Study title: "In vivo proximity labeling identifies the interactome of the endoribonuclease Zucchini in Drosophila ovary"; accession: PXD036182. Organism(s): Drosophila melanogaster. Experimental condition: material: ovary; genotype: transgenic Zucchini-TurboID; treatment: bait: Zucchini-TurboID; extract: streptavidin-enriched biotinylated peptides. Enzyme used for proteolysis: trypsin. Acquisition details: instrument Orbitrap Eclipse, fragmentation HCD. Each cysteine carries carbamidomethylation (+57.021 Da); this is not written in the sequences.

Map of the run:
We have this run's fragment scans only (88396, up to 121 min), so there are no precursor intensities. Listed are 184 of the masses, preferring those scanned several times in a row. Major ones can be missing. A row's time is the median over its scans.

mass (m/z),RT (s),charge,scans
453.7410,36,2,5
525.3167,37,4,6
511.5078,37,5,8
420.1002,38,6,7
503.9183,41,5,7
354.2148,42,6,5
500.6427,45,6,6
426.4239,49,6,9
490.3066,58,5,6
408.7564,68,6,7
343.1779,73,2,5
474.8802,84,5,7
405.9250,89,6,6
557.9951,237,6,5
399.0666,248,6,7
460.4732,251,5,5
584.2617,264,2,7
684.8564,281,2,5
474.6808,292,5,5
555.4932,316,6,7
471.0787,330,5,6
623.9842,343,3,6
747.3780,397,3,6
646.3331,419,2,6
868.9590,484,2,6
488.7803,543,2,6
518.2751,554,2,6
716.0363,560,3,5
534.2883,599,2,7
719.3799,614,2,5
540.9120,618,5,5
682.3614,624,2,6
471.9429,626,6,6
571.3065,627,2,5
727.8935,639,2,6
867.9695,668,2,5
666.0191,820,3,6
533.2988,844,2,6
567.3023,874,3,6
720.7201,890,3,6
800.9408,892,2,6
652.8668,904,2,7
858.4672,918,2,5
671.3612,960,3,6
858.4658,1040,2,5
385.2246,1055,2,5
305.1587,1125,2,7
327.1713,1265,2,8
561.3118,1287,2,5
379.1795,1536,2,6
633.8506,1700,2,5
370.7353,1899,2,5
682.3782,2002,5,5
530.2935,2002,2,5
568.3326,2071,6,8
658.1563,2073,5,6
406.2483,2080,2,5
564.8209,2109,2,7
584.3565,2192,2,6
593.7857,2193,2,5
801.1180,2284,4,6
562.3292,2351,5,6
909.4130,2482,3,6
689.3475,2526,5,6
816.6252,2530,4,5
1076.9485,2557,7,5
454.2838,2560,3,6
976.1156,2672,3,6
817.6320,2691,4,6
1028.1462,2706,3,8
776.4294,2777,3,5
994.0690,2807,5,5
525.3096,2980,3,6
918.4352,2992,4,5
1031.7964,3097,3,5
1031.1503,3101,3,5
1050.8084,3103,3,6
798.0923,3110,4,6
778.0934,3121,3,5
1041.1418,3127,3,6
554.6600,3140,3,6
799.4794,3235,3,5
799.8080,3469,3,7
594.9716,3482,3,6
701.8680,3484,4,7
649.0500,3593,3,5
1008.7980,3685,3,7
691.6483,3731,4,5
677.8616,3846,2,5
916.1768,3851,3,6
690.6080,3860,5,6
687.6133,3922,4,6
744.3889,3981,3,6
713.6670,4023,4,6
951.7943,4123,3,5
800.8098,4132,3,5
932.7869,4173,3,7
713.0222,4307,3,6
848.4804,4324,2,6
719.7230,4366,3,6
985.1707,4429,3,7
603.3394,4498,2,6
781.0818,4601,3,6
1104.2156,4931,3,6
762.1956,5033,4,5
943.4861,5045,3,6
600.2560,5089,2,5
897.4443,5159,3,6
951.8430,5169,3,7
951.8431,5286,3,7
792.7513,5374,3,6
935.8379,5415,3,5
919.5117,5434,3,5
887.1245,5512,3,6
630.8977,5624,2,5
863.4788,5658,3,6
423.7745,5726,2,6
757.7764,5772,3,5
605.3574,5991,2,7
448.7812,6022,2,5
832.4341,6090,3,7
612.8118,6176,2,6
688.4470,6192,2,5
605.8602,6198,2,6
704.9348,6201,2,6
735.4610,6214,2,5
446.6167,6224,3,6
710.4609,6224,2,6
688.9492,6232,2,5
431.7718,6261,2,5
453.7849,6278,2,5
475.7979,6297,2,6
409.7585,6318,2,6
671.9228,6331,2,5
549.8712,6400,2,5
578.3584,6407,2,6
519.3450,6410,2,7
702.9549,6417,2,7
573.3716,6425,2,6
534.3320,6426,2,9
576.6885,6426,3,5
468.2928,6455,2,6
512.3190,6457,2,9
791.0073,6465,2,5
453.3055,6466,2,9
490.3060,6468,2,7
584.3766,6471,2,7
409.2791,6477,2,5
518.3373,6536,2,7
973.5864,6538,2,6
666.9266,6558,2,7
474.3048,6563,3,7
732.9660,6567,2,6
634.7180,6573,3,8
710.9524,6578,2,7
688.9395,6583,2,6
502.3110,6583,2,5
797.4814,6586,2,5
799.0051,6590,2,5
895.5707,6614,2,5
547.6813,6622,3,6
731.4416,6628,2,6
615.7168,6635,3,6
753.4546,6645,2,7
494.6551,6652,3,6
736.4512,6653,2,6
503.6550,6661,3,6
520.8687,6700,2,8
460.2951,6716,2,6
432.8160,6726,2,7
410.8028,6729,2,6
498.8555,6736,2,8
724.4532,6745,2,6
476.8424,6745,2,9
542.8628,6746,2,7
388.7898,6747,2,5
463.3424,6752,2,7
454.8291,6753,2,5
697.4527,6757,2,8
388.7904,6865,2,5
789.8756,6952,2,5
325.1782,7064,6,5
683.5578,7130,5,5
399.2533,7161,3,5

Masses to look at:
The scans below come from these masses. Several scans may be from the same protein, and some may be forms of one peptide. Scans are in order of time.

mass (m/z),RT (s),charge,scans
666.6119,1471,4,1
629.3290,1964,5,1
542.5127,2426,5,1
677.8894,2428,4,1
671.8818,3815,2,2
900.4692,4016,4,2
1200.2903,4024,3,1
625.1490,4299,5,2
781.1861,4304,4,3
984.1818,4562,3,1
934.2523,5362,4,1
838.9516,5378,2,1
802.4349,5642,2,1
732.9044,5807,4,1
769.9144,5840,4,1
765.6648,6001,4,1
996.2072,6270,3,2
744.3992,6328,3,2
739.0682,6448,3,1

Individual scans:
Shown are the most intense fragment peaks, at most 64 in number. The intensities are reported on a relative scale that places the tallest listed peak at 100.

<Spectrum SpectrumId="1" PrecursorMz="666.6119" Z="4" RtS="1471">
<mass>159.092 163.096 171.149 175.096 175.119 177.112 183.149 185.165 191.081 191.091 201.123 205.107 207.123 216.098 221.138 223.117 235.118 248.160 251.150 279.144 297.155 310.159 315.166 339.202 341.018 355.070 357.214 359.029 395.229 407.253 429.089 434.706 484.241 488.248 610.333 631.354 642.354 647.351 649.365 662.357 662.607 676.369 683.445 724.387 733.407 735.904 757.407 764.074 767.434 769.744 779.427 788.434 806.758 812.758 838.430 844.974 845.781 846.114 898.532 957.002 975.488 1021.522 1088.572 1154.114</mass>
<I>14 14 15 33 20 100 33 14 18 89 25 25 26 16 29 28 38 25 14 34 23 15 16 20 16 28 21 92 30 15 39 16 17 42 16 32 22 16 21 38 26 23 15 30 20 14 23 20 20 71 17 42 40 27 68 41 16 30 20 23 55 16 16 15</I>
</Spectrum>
Top candidate: KVEPSNHVRLAATTALHNSLEFTK (90%)
Peak annotations: 248.160 [y2], 395.229 [y3], 724.387 [y6], 838.430 [y7], 975.488 [y8], 488.248 [y8 2+], 1088.572 [y9], 1154.114 [y21 2+], 769.744 [y21 3+], 812.758 [y22 3+], 845.781 [y23 3+], 357.214 [b3], 788.434 [b15 2+], 844.974 [b16 2+], 647.351 [b18 3+], 676.369 [b19 3+], 339.202 [b3-H2O], 779.427 [b15-H2O 2+], 662.357 [parent-NH3 4+], 297.155 [internal-NSL-H2O], 315.166 [internal-NSL], 662.607 [parent-NH3 4+ isotope], 846.114 [y23 3+ isotope]

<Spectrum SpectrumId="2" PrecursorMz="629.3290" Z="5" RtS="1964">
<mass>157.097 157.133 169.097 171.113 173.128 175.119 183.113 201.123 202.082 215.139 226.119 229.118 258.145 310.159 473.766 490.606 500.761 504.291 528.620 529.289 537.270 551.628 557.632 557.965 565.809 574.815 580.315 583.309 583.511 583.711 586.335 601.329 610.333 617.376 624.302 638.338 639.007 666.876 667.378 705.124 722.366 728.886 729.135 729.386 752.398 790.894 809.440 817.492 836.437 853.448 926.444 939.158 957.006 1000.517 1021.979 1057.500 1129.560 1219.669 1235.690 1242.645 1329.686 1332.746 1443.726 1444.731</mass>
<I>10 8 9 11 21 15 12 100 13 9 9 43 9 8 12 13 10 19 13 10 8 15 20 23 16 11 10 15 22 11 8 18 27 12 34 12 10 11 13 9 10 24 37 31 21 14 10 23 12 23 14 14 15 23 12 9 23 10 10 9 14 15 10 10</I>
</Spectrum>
Top candidate: VEPSNHVRLAATTALHNSLEFTKSNFEK isolated at M+2 (90%)
Peak annotations: 537.270 [y4], 624.302 [y5], 752.398 [y6], 853.448 [y7], 1000.517 [y8], 500.761 [y8 2+], 1129.560 [y9], 1242.645 [y10], 1329.686 [y11], 1443.726 [y12], 722.366 [y12 2+], 790.894 [y13 2+], 939.158 [y25 3+], 583.309 [y26 5+], 229.118 [b2], 258.145 [y2-H2O], 201.123 [a2], 583.511 [y26 5+ isotope], 583.711 [y26 5+ 2nd isotope], 1444.731 [y12 isotope]

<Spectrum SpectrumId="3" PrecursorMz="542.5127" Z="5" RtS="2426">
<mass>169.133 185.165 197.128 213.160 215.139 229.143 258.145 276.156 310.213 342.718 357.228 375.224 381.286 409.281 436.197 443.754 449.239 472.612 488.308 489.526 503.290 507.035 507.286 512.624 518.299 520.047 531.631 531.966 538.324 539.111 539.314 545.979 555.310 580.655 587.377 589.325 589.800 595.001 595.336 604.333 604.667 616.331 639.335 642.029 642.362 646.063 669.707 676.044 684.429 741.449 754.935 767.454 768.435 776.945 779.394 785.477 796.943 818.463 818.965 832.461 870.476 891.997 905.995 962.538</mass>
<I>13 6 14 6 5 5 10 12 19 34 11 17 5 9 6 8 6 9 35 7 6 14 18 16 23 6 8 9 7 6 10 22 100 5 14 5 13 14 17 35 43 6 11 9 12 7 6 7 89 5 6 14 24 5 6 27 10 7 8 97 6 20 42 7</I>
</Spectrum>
Top candidate: APQRVSKHYARGALQFLTPVLVEK (90%)
Peak annotations: 276.156 [y2], 375.224 [y3], 488.308 [y4], 587.377 [y5], 684.429 [y6], 342.718 [y6 2+], 785.477 [y7], 767.454 [b7], 768.435 [b14 2+], 512.624 [b14 3+], 832.461 [b15 2+], 555.310 [b15 3+], 905.995 [b16 2+], 604.333 [b16 3+], 962.538 [b17 2+], 642.029 [b17 3+], 258.145 [y2-H2O], 443.754 [b8-H2O 2+], 539.111 [parent-NH3 5+], 169.133 [internal-PV-CO], 185.165 [internal-VL-CO], 197.128 [internal-PV], 213.160 [internal-VL], 215.139 [internal-LT], 310.213 [internal-PVL], 409.281 [internal-PVLV], 538.324 [internal-PVLVE], 539.314 [parent-NH3 5+ isotope], 604.667 [b16 3+ isotope], 642.362 [b17 3+ isotope]

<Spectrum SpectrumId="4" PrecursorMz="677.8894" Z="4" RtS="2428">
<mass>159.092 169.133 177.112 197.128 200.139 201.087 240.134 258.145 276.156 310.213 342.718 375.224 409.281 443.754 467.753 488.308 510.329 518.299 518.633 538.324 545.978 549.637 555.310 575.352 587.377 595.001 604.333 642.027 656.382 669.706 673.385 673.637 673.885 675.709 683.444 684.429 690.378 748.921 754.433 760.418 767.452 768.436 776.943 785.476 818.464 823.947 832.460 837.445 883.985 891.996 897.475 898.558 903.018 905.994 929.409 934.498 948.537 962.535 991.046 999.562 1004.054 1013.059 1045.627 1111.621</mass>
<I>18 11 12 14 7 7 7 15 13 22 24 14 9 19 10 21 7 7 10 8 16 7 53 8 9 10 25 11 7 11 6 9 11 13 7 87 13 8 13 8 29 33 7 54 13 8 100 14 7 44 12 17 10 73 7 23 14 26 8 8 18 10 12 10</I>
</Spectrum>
The same neutral mass as scan 3, in a different charge state and at about the same time. The peaks in common include that scan's b17 3+, y2, y3, y4, y5, y6, y6 2+ and y7.
Top candidate: APQRVSKHYARGALQFLTPVLVEK (90%)
Peak annotations: 276.156 [y2], 375.224 [y3], 488.308 [y4], 587.377 [y5], 684.429 [y6], 342.718 [y6 2+], 785.476 [y7], 898.558 [y8], 1045.627 [y9], 903.018 [y16 2+], 767.452 [b7], 768.436 [b14 2+], 832.460 [b15 2+], 555.310 [b15 3+], 905.994 [b16 2+], 604.333 [b16 3+], 962.535 [b17 2+], 642.027 [b17 3+], 1013.059 [b18 2+], 675.709 [b18 3+], 258.145 [y2-H2O], 443.754 [b8-H2O 2+], 823.947 [b15-NH3 2+], 897.475 [b16-NH3 2+], 1004.054 [b18-H2O 2+], 673.385 [parent-H2O 4+], 673.637 [parent-NH3 4+], 169.133 [internal-PV-CO], 197.128 [internal-PV], 310.213 [internal-PVL], 409.281 [internal-PVLV], 538.324 [internal-PVLVE], 673.885 [parent-NH3 4+ isotope]

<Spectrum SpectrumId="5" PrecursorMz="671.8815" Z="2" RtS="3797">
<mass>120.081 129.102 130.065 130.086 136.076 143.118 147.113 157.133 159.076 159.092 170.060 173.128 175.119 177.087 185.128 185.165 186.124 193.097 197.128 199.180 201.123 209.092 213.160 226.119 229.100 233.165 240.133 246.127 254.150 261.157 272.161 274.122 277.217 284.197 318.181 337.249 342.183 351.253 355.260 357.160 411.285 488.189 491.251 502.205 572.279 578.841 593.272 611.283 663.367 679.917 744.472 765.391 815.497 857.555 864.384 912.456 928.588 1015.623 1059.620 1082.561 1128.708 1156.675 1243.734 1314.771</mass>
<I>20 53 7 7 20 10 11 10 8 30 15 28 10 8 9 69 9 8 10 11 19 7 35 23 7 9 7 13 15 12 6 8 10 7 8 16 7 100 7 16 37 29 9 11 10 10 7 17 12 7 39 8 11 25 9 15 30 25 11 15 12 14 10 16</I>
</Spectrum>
Top candidate: WPMLIQTLVNK (90%)
Peak annotations: 147.113 [y1], 261.157 [y2], 815.497 [y7], 928.588 [y8], 1059.620 [y9], 1156.675 [y10], 578.841 [y10 2+], 129.102 [y1-H2O], 130.086 [y1-NH3], 663.367 [parent-NH3 2+], 159.092 [imm. W]
Probably co-isolated: IFGIFGQYLER (2+), giving 175.119 [y1], 318.181 [b3], 765.391 [y6], 912.456 [y7], 1082.561 [y9]

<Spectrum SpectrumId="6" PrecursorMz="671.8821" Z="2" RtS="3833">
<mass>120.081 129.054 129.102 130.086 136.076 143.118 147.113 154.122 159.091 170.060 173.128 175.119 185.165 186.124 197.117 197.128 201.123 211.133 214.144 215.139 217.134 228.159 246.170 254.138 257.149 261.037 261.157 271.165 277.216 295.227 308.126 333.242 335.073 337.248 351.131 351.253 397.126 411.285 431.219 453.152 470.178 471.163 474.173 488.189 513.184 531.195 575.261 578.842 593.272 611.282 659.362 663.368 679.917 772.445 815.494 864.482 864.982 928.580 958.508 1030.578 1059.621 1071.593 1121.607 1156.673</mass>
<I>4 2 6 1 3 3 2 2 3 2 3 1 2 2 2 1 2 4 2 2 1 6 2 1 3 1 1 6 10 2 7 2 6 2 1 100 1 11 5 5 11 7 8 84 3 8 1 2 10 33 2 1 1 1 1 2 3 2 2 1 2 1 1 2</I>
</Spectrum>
Same precursor as scan 5. Recurring here: that scan's y1, y2, y7, y8, y9, y10 and y10 2+.
Top candidate: WPMLIQTLVNK (90%)
Peak annotations: 147.113 [y1], 261.157 [y2], 815.494 [y7], 928.580 [y8], 1059.621 [y9], 1156.673 [y10], 578.842 [y10 2+], 129.102 [y1-H2O], 130.086 [y1-NH3], 663.368 [parent-NH3 2+], 159.091 [imm. W]
Probably co-isolated: ADVPFGQVKLGEIGAWLGR (3+), giving 175.119 [y1], 659.362 [y6], 772.445 [y7], 958.508 [y9], 1071.593 [y10]

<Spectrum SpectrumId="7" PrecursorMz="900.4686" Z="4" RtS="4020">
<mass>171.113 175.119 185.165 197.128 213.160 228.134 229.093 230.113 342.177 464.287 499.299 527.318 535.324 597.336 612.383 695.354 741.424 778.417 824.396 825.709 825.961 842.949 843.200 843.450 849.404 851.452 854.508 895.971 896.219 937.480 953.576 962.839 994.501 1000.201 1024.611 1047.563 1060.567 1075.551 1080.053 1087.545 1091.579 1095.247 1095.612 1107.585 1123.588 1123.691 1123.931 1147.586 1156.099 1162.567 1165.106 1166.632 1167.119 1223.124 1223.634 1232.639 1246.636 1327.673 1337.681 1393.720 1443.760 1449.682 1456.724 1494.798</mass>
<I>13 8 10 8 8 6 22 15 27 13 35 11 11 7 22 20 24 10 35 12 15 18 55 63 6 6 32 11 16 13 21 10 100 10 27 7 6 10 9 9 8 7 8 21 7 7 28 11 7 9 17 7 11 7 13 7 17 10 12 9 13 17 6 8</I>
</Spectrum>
Top candidate: NNILAALGTENTRPSCAAQCVAYVAVIELPINR (90%)
Peak annotations: 175.119 [y1], 499.299 [y4], 612.383 [y5], 741.424 [y6], 854.508 [y7], 953.576 [y8], 1024.611 [y9], 1123.691 [y10], 843.450 [y31 4+], 229.093 [b2], 342.177 [b3], 597.336 [b6], 895.971 [parent-H2O 4+], 896.219 [parent-H2O 4+ isotope]

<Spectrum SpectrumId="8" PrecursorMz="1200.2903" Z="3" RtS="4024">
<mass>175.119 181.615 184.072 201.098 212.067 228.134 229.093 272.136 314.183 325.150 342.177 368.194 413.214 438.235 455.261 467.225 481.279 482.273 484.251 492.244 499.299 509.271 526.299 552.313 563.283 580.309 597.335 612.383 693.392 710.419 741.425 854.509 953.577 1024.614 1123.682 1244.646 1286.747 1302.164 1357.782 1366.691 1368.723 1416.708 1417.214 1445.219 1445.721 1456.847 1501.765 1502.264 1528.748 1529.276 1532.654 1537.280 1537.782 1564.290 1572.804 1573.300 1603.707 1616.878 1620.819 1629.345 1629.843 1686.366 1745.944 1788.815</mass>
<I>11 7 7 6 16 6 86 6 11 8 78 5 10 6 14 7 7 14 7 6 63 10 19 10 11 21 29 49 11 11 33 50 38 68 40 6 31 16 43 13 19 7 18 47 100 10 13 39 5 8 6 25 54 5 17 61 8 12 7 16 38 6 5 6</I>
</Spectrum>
Same neutral mass as scan 7, in a different charge state and at about the same time. The peaks in common include scan 7's y1, y4, y5, y6, y7, y8, y9 and y10.
Top candidate: NNILAALGTENTRPSCAAQCVAYVAVIELPINR (99%)
Peak annotations: 175.119 [y1], 499.299 [y4], 612.383 [y5], 741.425 [y6], 854.509 [y7], 953.577 [y8], 1024.614 [y9], 1123.682 [y10], 1286.747 [y11], 1357.782 [y12], 1456.847 [y13], 1616.878 [y14], 1244.646 [y22 2+], 1416.708 [y25 2+], 1445.219 [y26 2+], 1501.765 [y27 2+], 1537.280 [y28 2+], 1572.804 [y29 2+], 1629.345 [y30 2+], 229.093 [b2], 342.177 [b3], 455.261 [b4], 526.299 [b5], 597.335 [b6], 710.419 [b7], 1368.723 [b13], 272.136 [y2-NH3], 482.273 [y4-NH3], 1564.290 [y29-NH3 2+], 1620.819 [y30-NH3 2+], 212.067 [b2-NH3], 325.150 [b3-NH3], 438.235 [b4-NH3], 509.271 [b5-NH3], 580.309 [b6-NH3], 693.392 [b7-NH3], 201.098 [a2], 314.183 [a3], 228.134 [internal-NI], 1417.214 [y25 2+ isotope], 1445.721 [y26 2+ isotope], 1502.264 [y27 2+ isotope], 1537.782 [y28 2+ isotope], 1573.300 [y29 2+ isotope], 1629.843 [y30 2+ isotope]

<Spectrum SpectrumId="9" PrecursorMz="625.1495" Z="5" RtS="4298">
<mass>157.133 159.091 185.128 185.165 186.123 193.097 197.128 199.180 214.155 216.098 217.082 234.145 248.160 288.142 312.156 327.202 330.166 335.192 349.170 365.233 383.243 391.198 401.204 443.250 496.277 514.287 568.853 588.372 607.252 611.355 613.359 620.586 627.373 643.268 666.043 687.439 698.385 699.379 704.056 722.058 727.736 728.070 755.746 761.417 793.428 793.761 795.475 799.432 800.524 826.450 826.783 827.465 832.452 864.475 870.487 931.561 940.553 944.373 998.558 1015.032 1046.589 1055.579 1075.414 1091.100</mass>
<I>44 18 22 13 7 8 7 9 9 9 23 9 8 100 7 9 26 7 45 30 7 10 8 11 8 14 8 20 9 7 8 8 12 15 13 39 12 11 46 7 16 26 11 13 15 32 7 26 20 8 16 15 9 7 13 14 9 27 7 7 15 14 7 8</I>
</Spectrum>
Top candidate: ALSEILVNTANSAVARMAAGLQLKNHLTSK (99%)
Peak annotations: 234.145 [y2], 335.192 [y3], 699.379 [y6], 827.465 [y7], 940.553 [y8], 998.558 [y19 2+], 666.043 [y19 3+], 1055.579 [y20 2+], 704.056 [y20 3+], 1091.100 [y21 2+], 727.736 [y21 3+], 761.417 [y22 3+], 799.432 [y23 3+], 832.452 [y24 3+], 185.128 [b2], 401.204 [b4], 514.287 [b5], 627.373 [b6], 611.355 [y11-NH3 2+], 496.277 [b5-H2O], 157.133 [a2], 312.156 [internal-LSE-H2O], 327.202 [internal-LVN], 330.166 [internal-LSE], 443.250 [internal-LSEI], 728.070 [y21 3+ isotope]

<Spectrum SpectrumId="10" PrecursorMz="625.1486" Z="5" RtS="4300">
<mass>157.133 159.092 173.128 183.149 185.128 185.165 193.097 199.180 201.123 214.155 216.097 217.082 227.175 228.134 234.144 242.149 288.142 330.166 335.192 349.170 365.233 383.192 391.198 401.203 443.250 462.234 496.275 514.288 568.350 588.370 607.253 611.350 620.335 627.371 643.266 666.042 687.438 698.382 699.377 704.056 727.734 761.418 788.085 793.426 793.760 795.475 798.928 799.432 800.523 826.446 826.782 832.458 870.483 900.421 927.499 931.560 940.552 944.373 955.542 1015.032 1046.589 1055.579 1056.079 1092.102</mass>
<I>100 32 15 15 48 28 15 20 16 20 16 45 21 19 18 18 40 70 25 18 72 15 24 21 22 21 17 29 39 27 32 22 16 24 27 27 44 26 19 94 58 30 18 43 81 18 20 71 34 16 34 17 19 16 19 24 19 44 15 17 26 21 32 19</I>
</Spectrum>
The same precursor as scan 9 and at about the same time. Recurring here: that scan's y8, y19 3+, y20 2+, y20 3+, y21 3+, y22 3+, y23 3+ and y24 3+.
Top candidate: ALSEILVNTANSAVARMAAGLQLKNHLTSK (90%)
Peak annotations: 234.144 [y2], 335.192 [y3], 699.377 [y6], 940.552 [y8], 666.042 [y19 3+], 1055.579 [y20 2+], 704.056 [y20 3+], 727.734 [y21 3+], 761.418 [y22 3+], 799.432 [y23 3+], 832.458 [y24 3+], 185.128 [b2], 401.203 [b4], 514.288 [b5], 627.371 [b6], 611.350 [y11-NH3 2+], 383.192 [b4-H2O], 496.275 [b5-H2O], 157.133 [a2], 242.149 [internal-AVA], 330.166 [internal-LSE], 443.250 [internal-LSEI], 1056.079 [y20 2+ isotope]

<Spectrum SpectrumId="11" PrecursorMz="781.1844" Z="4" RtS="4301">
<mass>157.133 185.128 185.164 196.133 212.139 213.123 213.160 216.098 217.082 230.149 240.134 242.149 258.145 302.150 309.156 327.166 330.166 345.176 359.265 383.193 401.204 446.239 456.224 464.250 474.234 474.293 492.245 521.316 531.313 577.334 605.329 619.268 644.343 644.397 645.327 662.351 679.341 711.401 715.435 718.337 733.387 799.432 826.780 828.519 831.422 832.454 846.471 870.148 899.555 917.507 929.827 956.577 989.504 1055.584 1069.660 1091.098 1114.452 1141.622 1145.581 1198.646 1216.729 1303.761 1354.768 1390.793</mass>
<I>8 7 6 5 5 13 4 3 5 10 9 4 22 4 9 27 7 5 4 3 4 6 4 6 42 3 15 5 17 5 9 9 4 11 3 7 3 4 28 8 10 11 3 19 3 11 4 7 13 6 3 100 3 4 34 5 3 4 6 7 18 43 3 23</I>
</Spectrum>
Same neutral mass as scan 10, in a different charge state and at about the same time. Shared peaks include scan 10's b2, b4, y20 2+, y23 3+ and y24 3+.
Top candidate: ALSEILVNTANSAVARMAAGLQLKNHLTSK (90%)
Peak annotations: 1055.584 [y20 2+], 1091.098 [y21 2+], 1141.622 [y22 2+], 1198.646 [y23 2+], 799.432 [y23 3+], 832.454 [y24 3+], 870.148 [y25 3+], 185.128 [b2], 401.204 [b4], 846.471 [b25 3+], 383.193 [b4-H2O], 157.133 [a2]

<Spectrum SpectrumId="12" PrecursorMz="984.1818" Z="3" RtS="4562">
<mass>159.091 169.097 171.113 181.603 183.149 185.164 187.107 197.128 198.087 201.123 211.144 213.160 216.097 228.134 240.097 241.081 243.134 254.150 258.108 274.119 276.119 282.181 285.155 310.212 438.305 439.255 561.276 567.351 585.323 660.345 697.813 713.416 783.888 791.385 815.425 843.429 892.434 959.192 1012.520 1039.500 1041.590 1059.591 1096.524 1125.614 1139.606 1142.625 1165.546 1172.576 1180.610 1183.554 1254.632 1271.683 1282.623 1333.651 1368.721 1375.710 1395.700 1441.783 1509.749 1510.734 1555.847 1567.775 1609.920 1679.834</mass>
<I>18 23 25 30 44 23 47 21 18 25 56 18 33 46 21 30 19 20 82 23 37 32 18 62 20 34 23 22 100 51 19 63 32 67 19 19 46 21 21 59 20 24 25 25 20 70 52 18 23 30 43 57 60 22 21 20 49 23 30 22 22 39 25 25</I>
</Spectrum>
Top candidate: FRDAAVMTFGSVLNGLETNTLKPLVEQ (99%)
Peak annotations: 276.119 [y2], 585.323 [y5], 713.416 [y6], 1041.590 [y9], 1271.683 [y11], 1441.783 [y13], 561.276 [b5], 660.345 [b6], 791.385 [b7], 892.434 [b8], 1039.500 [b9], 1096.524 [b10], 1183.554 [b11], 1282.623 [b12], 1395.700 [b13], 1509.749 [b14], 783.888 [b15 2+], 258.108 [y2-H2O], 1125.614 [y10-NH3], 1165.546 [b11-H2O], 1254.632 [a12], 169.097 [internal-SV-H2O], 171.113 [internal-AV], 183.149 [internal-PL-CO], 185.164 [internal-VL-CO], 187.107 [internal-SV], 198.087 [internal-TN-H2O], 211.144 [internal-PL], 213.160 [internal-VL], 216.097 [internal-TN], 228.134 [internal-LN], 243.134 [internal-LE], 285.155 [internal-LNG], 310.212 [internal-PLV], 438.305 [internal-KPLV], 439.255 [internal-PLVE]

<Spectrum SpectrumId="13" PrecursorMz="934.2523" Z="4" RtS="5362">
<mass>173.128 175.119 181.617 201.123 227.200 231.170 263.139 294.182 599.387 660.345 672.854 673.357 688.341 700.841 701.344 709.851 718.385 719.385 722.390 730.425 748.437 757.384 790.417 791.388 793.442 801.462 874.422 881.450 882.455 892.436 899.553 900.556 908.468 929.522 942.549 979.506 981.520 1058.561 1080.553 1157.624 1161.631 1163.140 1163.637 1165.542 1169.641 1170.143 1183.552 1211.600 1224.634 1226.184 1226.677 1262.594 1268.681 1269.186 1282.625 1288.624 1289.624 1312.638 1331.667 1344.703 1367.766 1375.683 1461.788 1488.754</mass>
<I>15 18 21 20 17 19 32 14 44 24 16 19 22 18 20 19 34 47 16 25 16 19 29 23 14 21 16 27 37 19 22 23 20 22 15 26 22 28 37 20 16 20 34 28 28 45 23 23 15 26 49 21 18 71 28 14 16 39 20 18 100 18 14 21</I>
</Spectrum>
Top candidate: FRDAAVMTFGSVLNGLETNTLKPLVEQAMPTLIR isolated at M+1 (85%)
Peak annotations: 175.119 [y1], 599.387 [y5], 730.425 [y6], 801.462 [y7], 929.522 [y8], 1058.561 [y9], 1157.624 [y10], 1367.766 [y12], 748.437 [y13 2+], 1169.641 [y21 2+], 1226.184 [y22 2+], 660.345 [b6], 791.388 [b7], 892.436 [b8], 1183.552 [b11], 1282.625 [b12], 874.422 [b8-H2O], 1165.542 [b11-H2O], 1170.143 [y21 2+ isotope], 1226.677 [y22 2+ isotope]

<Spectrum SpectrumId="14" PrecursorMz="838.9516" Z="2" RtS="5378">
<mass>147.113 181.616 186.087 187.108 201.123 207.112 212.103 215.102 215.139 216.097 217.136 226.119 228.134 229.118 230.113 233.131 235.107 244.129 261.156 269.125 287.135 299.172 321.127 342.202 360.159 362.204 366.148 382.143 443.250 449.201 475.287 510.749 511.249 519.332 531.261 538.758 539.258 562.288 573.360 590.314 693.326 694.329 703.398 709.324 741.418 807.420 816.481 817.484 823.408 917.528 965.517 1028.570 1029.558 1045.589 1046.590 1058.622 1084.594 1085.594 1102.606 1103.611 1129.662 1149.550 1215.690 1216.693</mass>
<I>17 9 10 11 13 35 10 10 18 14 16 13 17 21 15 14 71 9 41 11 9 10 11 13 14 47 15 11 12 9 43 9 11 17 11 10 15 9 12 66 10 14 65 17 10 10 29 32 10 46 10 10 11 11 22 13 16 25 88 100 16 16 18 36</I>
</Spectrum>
Top candidate: MTSDIAMQLIAILEK (90%)
Peak annotations: 147.113 [y1], 573.360 [y5], 1058.622 [y9], 1129.662 [y10]
Probably co-isolated: YAM[+15.9949]LDVLNTGAMIGQTLIDLTNK (3+), giving 235.107 [b2], 261.156 [y2], 362.204 [y3], 382.143 [b3], 475.287 [y4], 590.314 [y5], 703.398 [y6], 709.324 [b6], 816.481 [y7], 917.528 [y8], 1045.589 [y9], 1102.606 [y10], 1215.690 [y11]

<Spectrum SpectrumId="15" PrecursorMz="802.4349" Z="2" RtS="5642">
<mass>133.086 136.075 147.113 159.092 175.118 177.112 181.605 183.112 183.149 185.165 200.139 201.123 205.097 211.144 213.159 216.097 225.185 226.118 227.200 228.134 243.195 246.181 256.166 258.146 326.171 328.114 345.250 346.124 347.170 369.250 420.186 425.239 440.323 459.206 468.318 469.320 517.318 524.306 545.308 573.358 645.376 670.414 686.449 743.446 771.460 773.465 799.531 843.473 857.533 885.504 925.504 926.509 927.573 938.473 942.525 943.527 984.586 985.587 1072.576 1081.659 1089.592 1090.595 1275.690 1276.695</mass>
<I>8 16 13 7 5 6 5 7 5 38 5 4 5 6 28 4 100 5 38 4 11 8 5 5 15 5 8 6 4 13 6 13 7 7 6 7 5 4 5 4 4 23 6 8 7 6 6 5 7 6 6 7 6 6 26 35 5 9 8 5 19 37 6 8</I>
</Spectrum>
Top candidate: [+42.0106]-TSDIAM[+15.9949]QLIAILEK (90%)
Peak annotations: 147.113 [y1], 573.358 [y5], 686.449 [y6], 799.531 [y7], 927.573 [y8], 346.124 [b3], 459.206 [b4], 258.146 [y2-H2O], 1081.659 [y10-CH4SO], 328.114 [b3-H2O]
Probably co-isolated: LVVGVFGAIAGAASVFGNTPLDVVK (3+), giving 213.159 [b2], 246.181 [y2], 345.250 [y3], 369.250 [b4], 468.318 [b5], 670.414 [y6], 743.446 [b8], 771.460 [y7], 885.504 [y8], 942.525 [y9], 984.586 [b11], 1089.592 [y10], 1275.690 [y12]

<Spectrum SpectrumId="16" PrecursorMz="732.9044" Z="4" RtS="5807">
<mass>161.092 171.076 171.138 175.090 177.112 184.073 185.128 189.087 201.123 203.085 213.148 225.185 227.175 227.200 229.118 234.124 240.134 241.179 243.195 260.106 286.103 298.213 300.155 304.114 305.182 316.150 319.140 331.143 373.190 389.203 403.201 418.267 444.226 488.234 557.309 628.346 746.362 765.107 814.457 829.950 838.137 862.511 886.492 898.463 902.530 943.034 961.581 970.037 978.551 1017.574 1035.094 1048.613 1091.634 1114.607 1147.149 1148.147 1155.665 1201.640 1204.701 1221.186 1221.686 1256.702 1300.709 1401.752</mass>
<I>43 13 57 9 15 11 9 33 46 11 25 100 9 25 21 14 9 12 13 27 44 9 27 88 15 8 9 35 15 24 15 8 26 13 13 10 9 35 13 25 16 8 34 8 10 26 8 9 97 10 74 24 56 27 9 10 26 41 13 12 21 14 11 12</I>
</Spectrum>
Top candidate: TSDIAMQLIAILEKTVSPDKNELLSAK (99%)
Peak annotations: 305.182 [y3], 418.267 [y4], 902.530 [y8], 1114.607 [y10], 1201.640 [y11], 1300.709 [y12], 1401.752 [y13], 829.950 [y15 2+], 886.492 [y16 2+], 943.034 [y17 2+], 978.551 [y18 2+], 1035.094 [y19 2+], 1091.634 [y20 2+], 1155.665 [y21 2+], 1221.186 [y22 2+], 814.457 [y22 3+], 1256.702 [y23 2+], 838.137 [y23 3+], 189.087 [b2], 304.114 [b3], 488.234 [b5], 201.123 [y2-NH3], 970.037 [y18-NH3 2+], 1147.149 [y21-NH3 2+], 171.076 [b2-H2O], 286.103 [b3-H2O], 161.092 [a2], 175.090 [internal-AM-CO], 185.128 [internal-IA], 203.085 [internal-AM], 227.175 [internal-LI], 229.118 [internal-DI], 260.106 [internal-MQ], 298.213 [internal-LIA], 300.155 [internal-DIA], 316.150 [internal-SDI], 331.143 [internal-AMQ], 373.190 [internal-MQL], 444.226 [internal-IAMQ], 1221.686 [y22 2+ isotope]

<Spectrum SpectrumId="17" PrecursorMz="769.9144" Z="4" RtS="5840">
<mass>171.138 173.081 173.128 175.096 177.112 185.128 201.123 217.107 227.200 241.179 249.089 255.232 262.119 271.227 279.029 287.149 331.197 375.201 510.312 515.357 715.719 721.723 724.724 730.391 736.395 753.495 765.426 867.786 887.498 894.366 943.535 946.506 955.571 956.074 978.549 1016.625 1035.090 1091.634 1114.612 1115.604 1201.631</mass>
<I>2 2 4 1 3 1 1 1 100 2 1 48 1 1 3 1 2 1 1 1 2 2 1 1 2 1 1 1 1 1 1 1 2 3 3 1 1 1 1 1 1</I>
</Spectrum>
Top candidate: M[+15.9949]TSDIAMQLIAILEKTVSPDKNELLSAK isolated at M+1 (80%) / MTSDIAM[+15.9949]QLIAILEKTVSPDKNELLSAK isolated at M+1 (10%)
Peak annotations, taking the likeliest candidate: 1114.612 [y10], 1201.631 [y11], 765.426 [y14 2+], 978.549 [y18 2+], 1035.090 [y19 2+], 1091.634 [y20 2+], 249.089 [b2], 894.366 [b8], 201.123 [y2-NH3]

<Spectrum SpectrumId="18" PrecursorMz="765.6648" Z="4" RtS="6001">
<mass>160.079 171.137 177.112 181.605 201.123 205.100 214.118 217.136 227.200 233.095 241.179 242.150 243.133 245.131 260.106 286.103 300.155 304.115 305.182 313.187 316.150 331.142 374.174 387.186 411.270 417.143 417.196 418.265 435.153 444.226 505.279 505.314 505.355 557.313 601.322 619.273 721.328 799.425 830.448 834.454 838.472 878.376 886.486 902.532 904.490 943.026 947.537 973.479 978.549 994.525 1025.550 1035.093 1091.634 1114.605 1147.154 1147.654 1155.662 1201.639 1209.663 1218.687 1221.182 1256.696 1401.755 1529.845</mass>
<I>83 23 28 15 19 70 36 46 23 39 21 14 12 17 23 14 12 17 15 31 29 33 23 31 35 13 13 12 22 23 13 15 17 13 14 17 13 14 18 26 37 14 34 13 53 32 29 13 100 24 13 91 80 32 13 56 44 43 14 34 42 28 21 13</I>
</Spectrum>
Compared with scan 16, this peptide measures about 131.04 Da heavier. Shared peaks include that scan's y16 2+, y17 2+, y18 2+, y19 2+, y20 2+, y21 2+, y22 2+ and y23 2+. Moved by the same mass: scan 16's b3 to 435.153 (b4 here), b5 to 619.273 (b6 here).
Top candidate: MTSDIAMQLIAILEKTVSPDKNELLSAK (99%)
Peak annotations: 305.182 [y3], 418.265 [y4], 902.532 [y8], 1114.605 [y10], 1201.639 [y11], 601.322 [y11 2+], 1529.845 [y14], 886.486 [y16 2+], 943.026 [y17 2+], 978.549 [y18 2+], 1035.093 [y19 2+], 1091.634 [y20 2+], 1155.662 [y21 2+], 1221.182 [y22 2+], 1256.696 [y23 2+], 233.095 [b2], 435.153 [b4], 619.273 [b6], 878.376 [b8], 1401.755 [b13], 201.123 [y2-NH3], 1147.154 [y21-NH3 2+], 417.143 [b4-H2O], 205.100 [a2], 242.150 [internal-QL], 243.133 [internal-LE], 260.106 [internal-MQ], 286.103 [internal-TSD-H2O], 300.155 [internal-DIA], 304.115 [internal-TSD], 316.150 [internal-SDI], 331.142 [internal-AMQ], 387.186 [internal-SDIA], 417.196 [internal-TSDI], 444.226 [internal-IAMQ]

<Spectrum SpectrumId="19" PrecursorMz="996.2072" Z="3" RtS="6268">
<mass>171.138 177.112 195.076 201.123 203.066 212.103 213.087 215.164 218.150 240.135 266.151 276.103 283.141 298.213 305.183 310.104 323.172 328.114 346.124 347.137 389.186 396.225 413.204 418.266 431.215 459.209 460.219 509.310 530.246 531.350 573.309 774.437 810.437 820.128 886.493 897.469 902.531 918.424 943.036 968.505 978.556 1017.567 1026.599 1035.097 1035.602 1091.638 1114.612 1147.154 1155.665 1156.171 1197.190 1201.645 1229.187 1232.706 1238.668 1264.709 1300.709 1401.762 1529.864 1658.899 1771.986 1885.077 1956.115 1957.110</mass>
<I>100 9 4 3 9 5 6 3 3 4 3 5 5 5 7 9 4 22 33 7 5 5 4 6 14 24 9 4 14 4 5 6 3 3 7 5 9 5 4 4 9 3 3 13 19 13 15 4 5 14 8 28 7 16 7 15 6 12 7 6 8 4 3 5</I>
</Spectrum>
Relative to scan 15, this peptide measures about 1382.74 Da heavier. Shared peaks include that scan's b3 and b4. Shifted by that mass: scan 15's y1 to 1529.864 (y14 here), y5 to 1956.115 (y18 here).
Top candidate: [+42.0106]-TSDIAM[+15.9949]QLIAILEKTVSPDKNELLSAK (99%)
Peak annotations: 218.150 [y2], 305.183 [y3], 418.266 [y4], 531.350 [y5], 774.437 [y7], 902.531 [y8], 1017.567 [y9], 1114.612 [y10], 1201.645 [y11], 1300.709 [y12], 1401.762 [y13], 1529.864 [y14], 1658.899 [y15], 1771.986 [y16], 886.493 [y16 2+], 1885.077 [y17], 943.036 [y17 2+], 1956.115 [y18], 978.556 [y18 2+], 1035.097 [y19 2+], 1091.638 [y20 2+], 1155.665 [y21 2+], 1229.187 [y22 2+], 1264.709 [y23 2+], 346.124 [b3], 459.209 [b4], 530.246 [b5], 918.424 [b8], 201.123 [y2-NH3], 1147.154 [y21-NH3 2+], 1197.190 [y22-CH4SO 2+], 1232.706 [y23-CH4SO 2+], 213.087 [b2-H2O], 328.114 [b3-H2O], 431.215 [a4], 203.066 [internal-SD], 276.103 [internal-M[+15.9949]Q], 298.213 [internal-LIA], 347.137 [internal-AM[+15.9949]Q], 389.186 [internal-M[+15.9949]QL], 1035.602 [y19 2+ isotope], 1156.171 [y21 2+ isotope], 1957.110 [y18 isotope]

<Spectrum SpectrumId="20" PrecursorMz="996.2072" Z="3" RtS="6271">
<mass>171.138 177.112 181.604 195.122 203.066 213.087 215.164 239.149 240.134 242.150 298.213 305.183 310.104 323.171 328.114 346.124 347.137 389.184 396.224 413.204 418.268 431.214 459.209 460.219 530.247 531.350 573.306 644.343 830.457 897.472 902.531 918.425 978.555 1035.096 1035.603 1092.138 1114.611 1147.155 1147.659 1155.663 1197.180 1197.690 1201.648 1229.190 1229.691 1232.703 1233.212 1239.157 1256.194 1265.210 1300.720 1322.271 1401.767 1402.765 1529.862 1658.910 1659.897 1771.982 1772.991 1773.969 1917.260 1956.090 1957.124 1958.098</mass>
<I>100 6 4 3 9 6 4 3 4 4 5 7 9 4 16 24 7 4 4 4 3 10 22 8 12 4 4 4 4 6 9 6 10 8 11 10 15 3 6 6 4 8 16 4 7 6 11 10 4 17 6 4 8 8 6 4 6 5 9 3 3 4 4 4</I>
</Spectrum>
Same precursor as scan 19 and at about the same time. Recurring here: that scan's y14, y15, y16, y18, y18 2+, y19 2+, y21 2+ and y22 2+.
Top candidate: [+42.0106]-TSDIAM[+15.9949]QLIAILEKTVSPDKNELLSAK (99%)
Peak annotations: 305.183 [y3], 418.268 [y4], 531.350 [y5], 902.531 [y8], 1114.611 [y10], 1201.648 [y11], 1300.720 [y12], 1401.767 [y13], 1529.862 [y14], 1658.910 [y15], 1771.982 [y16], 1956.090 [y18], 978.555 [y18 2+], 1035.096 [y19 2+], 1155.663 [y21 2+], 1229.190 [y22 2+], 346.124 [b3], 459.209 [b4], 530.247 [b5], 918.425 [b8], 1147.155 [y21-NH3 2+], 1197.180 [y22-CH4SO 2+], 1256.194 [y23-NH3 2+], 213.087 [b2-H2O], 328.114 [b3-H2O], 431.214 [a4], 298.213 [internal-LIA], 347.137 [internal-AM[+15.9949]Q], 389.184 [internal-M[+15.9949]QL], 1035.603 [y19 2+ isotope], 1147.659 [y21-NH3 2+ isotope], 1197.690 [y22-CH4SO 2+ isotope], 1229.691 [y22 2+ isotope], 1402.765 [y13 isotope], 1772.991 [y16 isotope]

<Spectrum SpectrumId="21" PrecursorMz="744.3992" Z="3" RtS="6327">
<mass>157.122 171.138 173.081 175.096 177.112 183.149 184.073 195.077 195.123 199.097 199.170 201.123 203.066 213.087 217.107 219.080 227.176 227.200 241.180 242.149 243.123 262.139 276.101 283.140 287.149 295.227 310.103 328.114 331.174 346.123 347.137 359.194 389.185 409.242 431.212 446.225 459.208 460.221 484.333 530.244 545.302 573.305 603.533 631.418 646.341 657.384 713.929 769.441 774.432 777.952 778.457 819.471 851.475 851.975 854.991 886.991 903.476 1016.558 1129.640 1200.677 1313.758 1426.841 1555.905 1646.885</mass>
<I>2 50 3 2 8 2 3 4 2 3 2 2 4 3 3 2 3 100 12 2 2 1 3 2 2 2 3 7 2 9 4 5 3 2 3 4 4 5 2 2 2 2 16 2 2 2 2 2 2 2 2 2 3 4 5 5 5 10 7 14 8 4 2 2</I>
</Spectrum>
Against scan 15, the neutral mass is about 627.32 Da heavier. Shared peaks include that scan's b3 and b4. Shifted by that mass: scan 15's y1 to 774.432 (y7 here), y5 to 1200.677 (y11 here), y6 to 1313.758 (y12 here), y7 to 1426.841 (y13 here).
Top candidate: [+42.0106]-TSDIAM[+15.9949]QLIAILEKTVSPDK (99%)
Peak annotations: 262.139 [y2], 359.194 [y3], 446.225 [y4], 646.341 [y6], 774.432 [y7], 903.476 [y8], 1016.558 [y9], 1129.640 [y10], 1200.677 [y11], 1313.758 [y12], 657.384 [y12 2+], 1426.841 [y13], 713.929 [y13 2+], 777.952 [y14 2+], 851.475 [y15 2+], 886.991 [y16 2+], 346.123 [b3], 459.208 [b4], 530.244 [b5], 769.441 [y14-NH3 2+], 819.471 [y15-CH4SO 2+], 854.991 [y16-CH4SO 2+], 213.087 [b2-H2O], 328.114 [b3-H2O], 431.212 [a4], 347.137 [internal-AM[+15.9949]Q], 389.185 [internal-M[+15.9949]QL], 460.221 [internal-IAM[+15.9949]Q], 778.457 [y14 2+ isotope], 851.975 [y15 2+ isotope]

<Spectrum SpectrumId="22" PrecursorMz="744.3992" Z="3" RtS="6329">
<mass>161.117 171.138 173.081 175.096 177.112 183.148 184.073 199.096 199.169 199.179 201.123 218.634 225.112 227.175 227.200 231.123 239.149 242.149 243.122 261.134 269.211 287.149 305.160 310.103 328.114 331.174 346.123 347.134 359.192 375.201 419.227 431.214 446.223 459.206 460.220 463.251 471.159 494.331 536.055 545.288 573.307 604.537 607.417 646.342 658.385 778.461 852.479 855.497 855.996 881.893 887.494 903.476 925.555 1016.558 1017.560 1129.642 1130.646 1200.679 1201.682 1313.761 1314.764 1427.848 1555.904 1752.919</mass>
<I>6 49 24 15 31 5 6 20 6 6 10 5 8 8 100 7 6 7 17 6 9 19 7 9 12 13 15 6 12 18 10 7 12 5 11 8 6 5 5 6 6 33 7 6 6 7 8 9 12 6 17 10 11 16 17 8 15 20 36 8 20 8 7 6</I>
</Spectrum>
Same precursor as scan 21 and at about the same time. Recurring here: scan 21's y3, y4, y6, y8, y9, y10, y11 and y12.
Top candidate: [+42.0106]-TSDIAM[+15.9949]QLIAILEKTVSPDK (99%)
Peak annotations: 359.192 [y3], 446.223 [y4], 545.288 [y5], 646.342 [y6], 903.476 [y8], 1016.558 [y9], 1129.642 [y10], 1200.679 [y11], 1313.761 [y12], 346.123 [b3], 459.206 [b4], 328.114 [b3-H2O], 431.214 [a4], 1017.560 [y9 isotope]

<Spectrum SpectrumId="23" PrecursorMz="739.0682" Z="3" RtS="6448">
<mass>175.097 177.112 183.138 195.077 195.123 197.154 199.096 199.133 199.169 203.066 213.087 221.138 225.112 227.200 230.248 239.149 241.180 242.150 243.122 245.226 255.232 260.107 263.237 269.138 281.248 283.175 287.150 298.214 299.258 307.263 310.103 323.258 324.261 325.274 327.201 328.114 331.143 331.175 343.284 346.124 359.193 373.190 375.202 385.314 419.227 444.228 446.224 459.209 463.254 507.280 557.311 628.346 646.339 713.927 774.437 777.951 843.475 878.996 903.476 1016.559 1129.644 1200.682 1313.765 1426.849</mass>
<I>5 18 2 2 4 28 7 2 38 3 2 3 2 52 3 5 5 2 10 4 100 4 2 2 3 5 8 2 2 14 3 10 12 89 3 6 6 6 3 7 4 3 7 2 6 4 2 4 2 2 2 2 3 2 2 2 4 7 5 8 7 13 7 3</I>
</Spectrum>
Compared with scan 21, the neutral mass is about 15.99 Da lighter. The peaks in common include scan 21's y8, y9, y10, y11, y12, y13, y13 2+ and y14 2+. Moved by the same mass, divided by the ion's charge: scan 21's y15 2+ to 843.475, y16 2+ to 878.996.
Top candidate: [+42.0106]-TSDIAMQLIAILEKTVSPDK (90%)
Peak annotations: 359.193 [y3], 446.224 [y4], 646.339 [y6], 774.437 [y7], 903.476 [y8], 1016.559 [y9], 1129.644 [y10], 1200.682 [y11], 1313.765 [y12], 1426.849 [y13], 713.927 [y13 2+], 777.951 [y14 2+], 843.475 [y15 2+], 878.996 [y16 2+], 346.124 [b3], 459.209 [b4], 213.087 [b2-H2O], 328.114 [b3-H2O]

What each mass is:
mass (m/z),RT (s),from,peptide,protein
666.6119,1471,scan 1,KVEPSNHVRLAATTALHNSLEFTK,Fs(2)Ket
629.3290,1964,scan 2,VEPSNHVRLAATTALHNSLEFTKSNFEK isolated at M+2,Fs(2)Ket
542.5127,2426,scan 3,APQRVSKHYARGALQFLTPVLVEK,Fs(2)Ket
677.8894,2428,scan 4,APQRVSKHYARGALQFLTPVLVEK,Fs(2)Ket
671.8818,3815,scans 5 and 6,WPMLIQTLVNK,Fs(2)Ket
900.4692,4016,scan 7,NNILAALGTENTRPSCAAQCVAYVAVIELPINR,Fs(2)Ket
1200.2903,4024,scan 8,NNILAALGTENTRPSCAAQCVAYVAVIELPINR,Fs(2)Ket
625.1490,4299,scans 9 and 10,ALSEILVNTANSAVARMAAGLQLKNHLTSK,Fs(2)Ket
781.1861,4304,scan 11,ALSEILVNTANSAVARMAAGLQLKNHLTSK,Fs(2)Ket
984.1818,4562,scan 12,FRDAAVMTFGSVLNGLETNTLKPLVEQ,Fs(2)Ket
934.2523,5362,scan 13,FRDAAVMTFGSVLNGLETNTLKPLVEQAMPTLIR isolated at M+1,Fs(2)Ket
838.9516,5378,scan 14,MTSDIAMQLIAILEK,Fs(2)Ket
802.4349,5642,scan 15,[+42.0106]-TSDIAM[+15.9949]QLIAILEK,Fs(2)Ket
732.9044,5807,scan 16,TSDIAMQLIAILEKTVSPDKNELLSAK,Fs(2)Ket
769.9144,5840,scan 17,M[+15.9949]TSDIAMQLIAILEKTVSPDKNELLSAK isolated at M+1 (site uncertain),Fs(2)Ket
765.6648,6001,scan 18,MTSDIAMQLIAILEKTVSPDKNELLSAK,Fs(2)Ket
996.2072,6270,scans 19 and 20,[+42.0106]-TSDIAM[+15.9949]QLIAILEKTVSPDKNELLSAK,Fs(2)Ket
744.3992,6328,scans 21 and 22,[+42.0106]-TSDIAM[+15.9949]QLIAILEKTVSPDK,Fs(2)Ket
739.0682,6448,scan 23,[+42.0106]-TSDIAMQLIAILEKTVSPDK,Fs(2)Ket

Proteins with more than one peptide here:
- Scans 1, 2, 3, 4, 5, 6, 7, 8, 9, 10, 11, 12, 13, 14, 15, 16, 17, 18, 19, 20, 21, 22 and 23: 13 peptides of Importin subunit beta (Fs(2)Ket, O18388). These scans cover residues 1-28, 45-74, 99-142, 189-217, 312-335 and 388-421 of its 884 residues.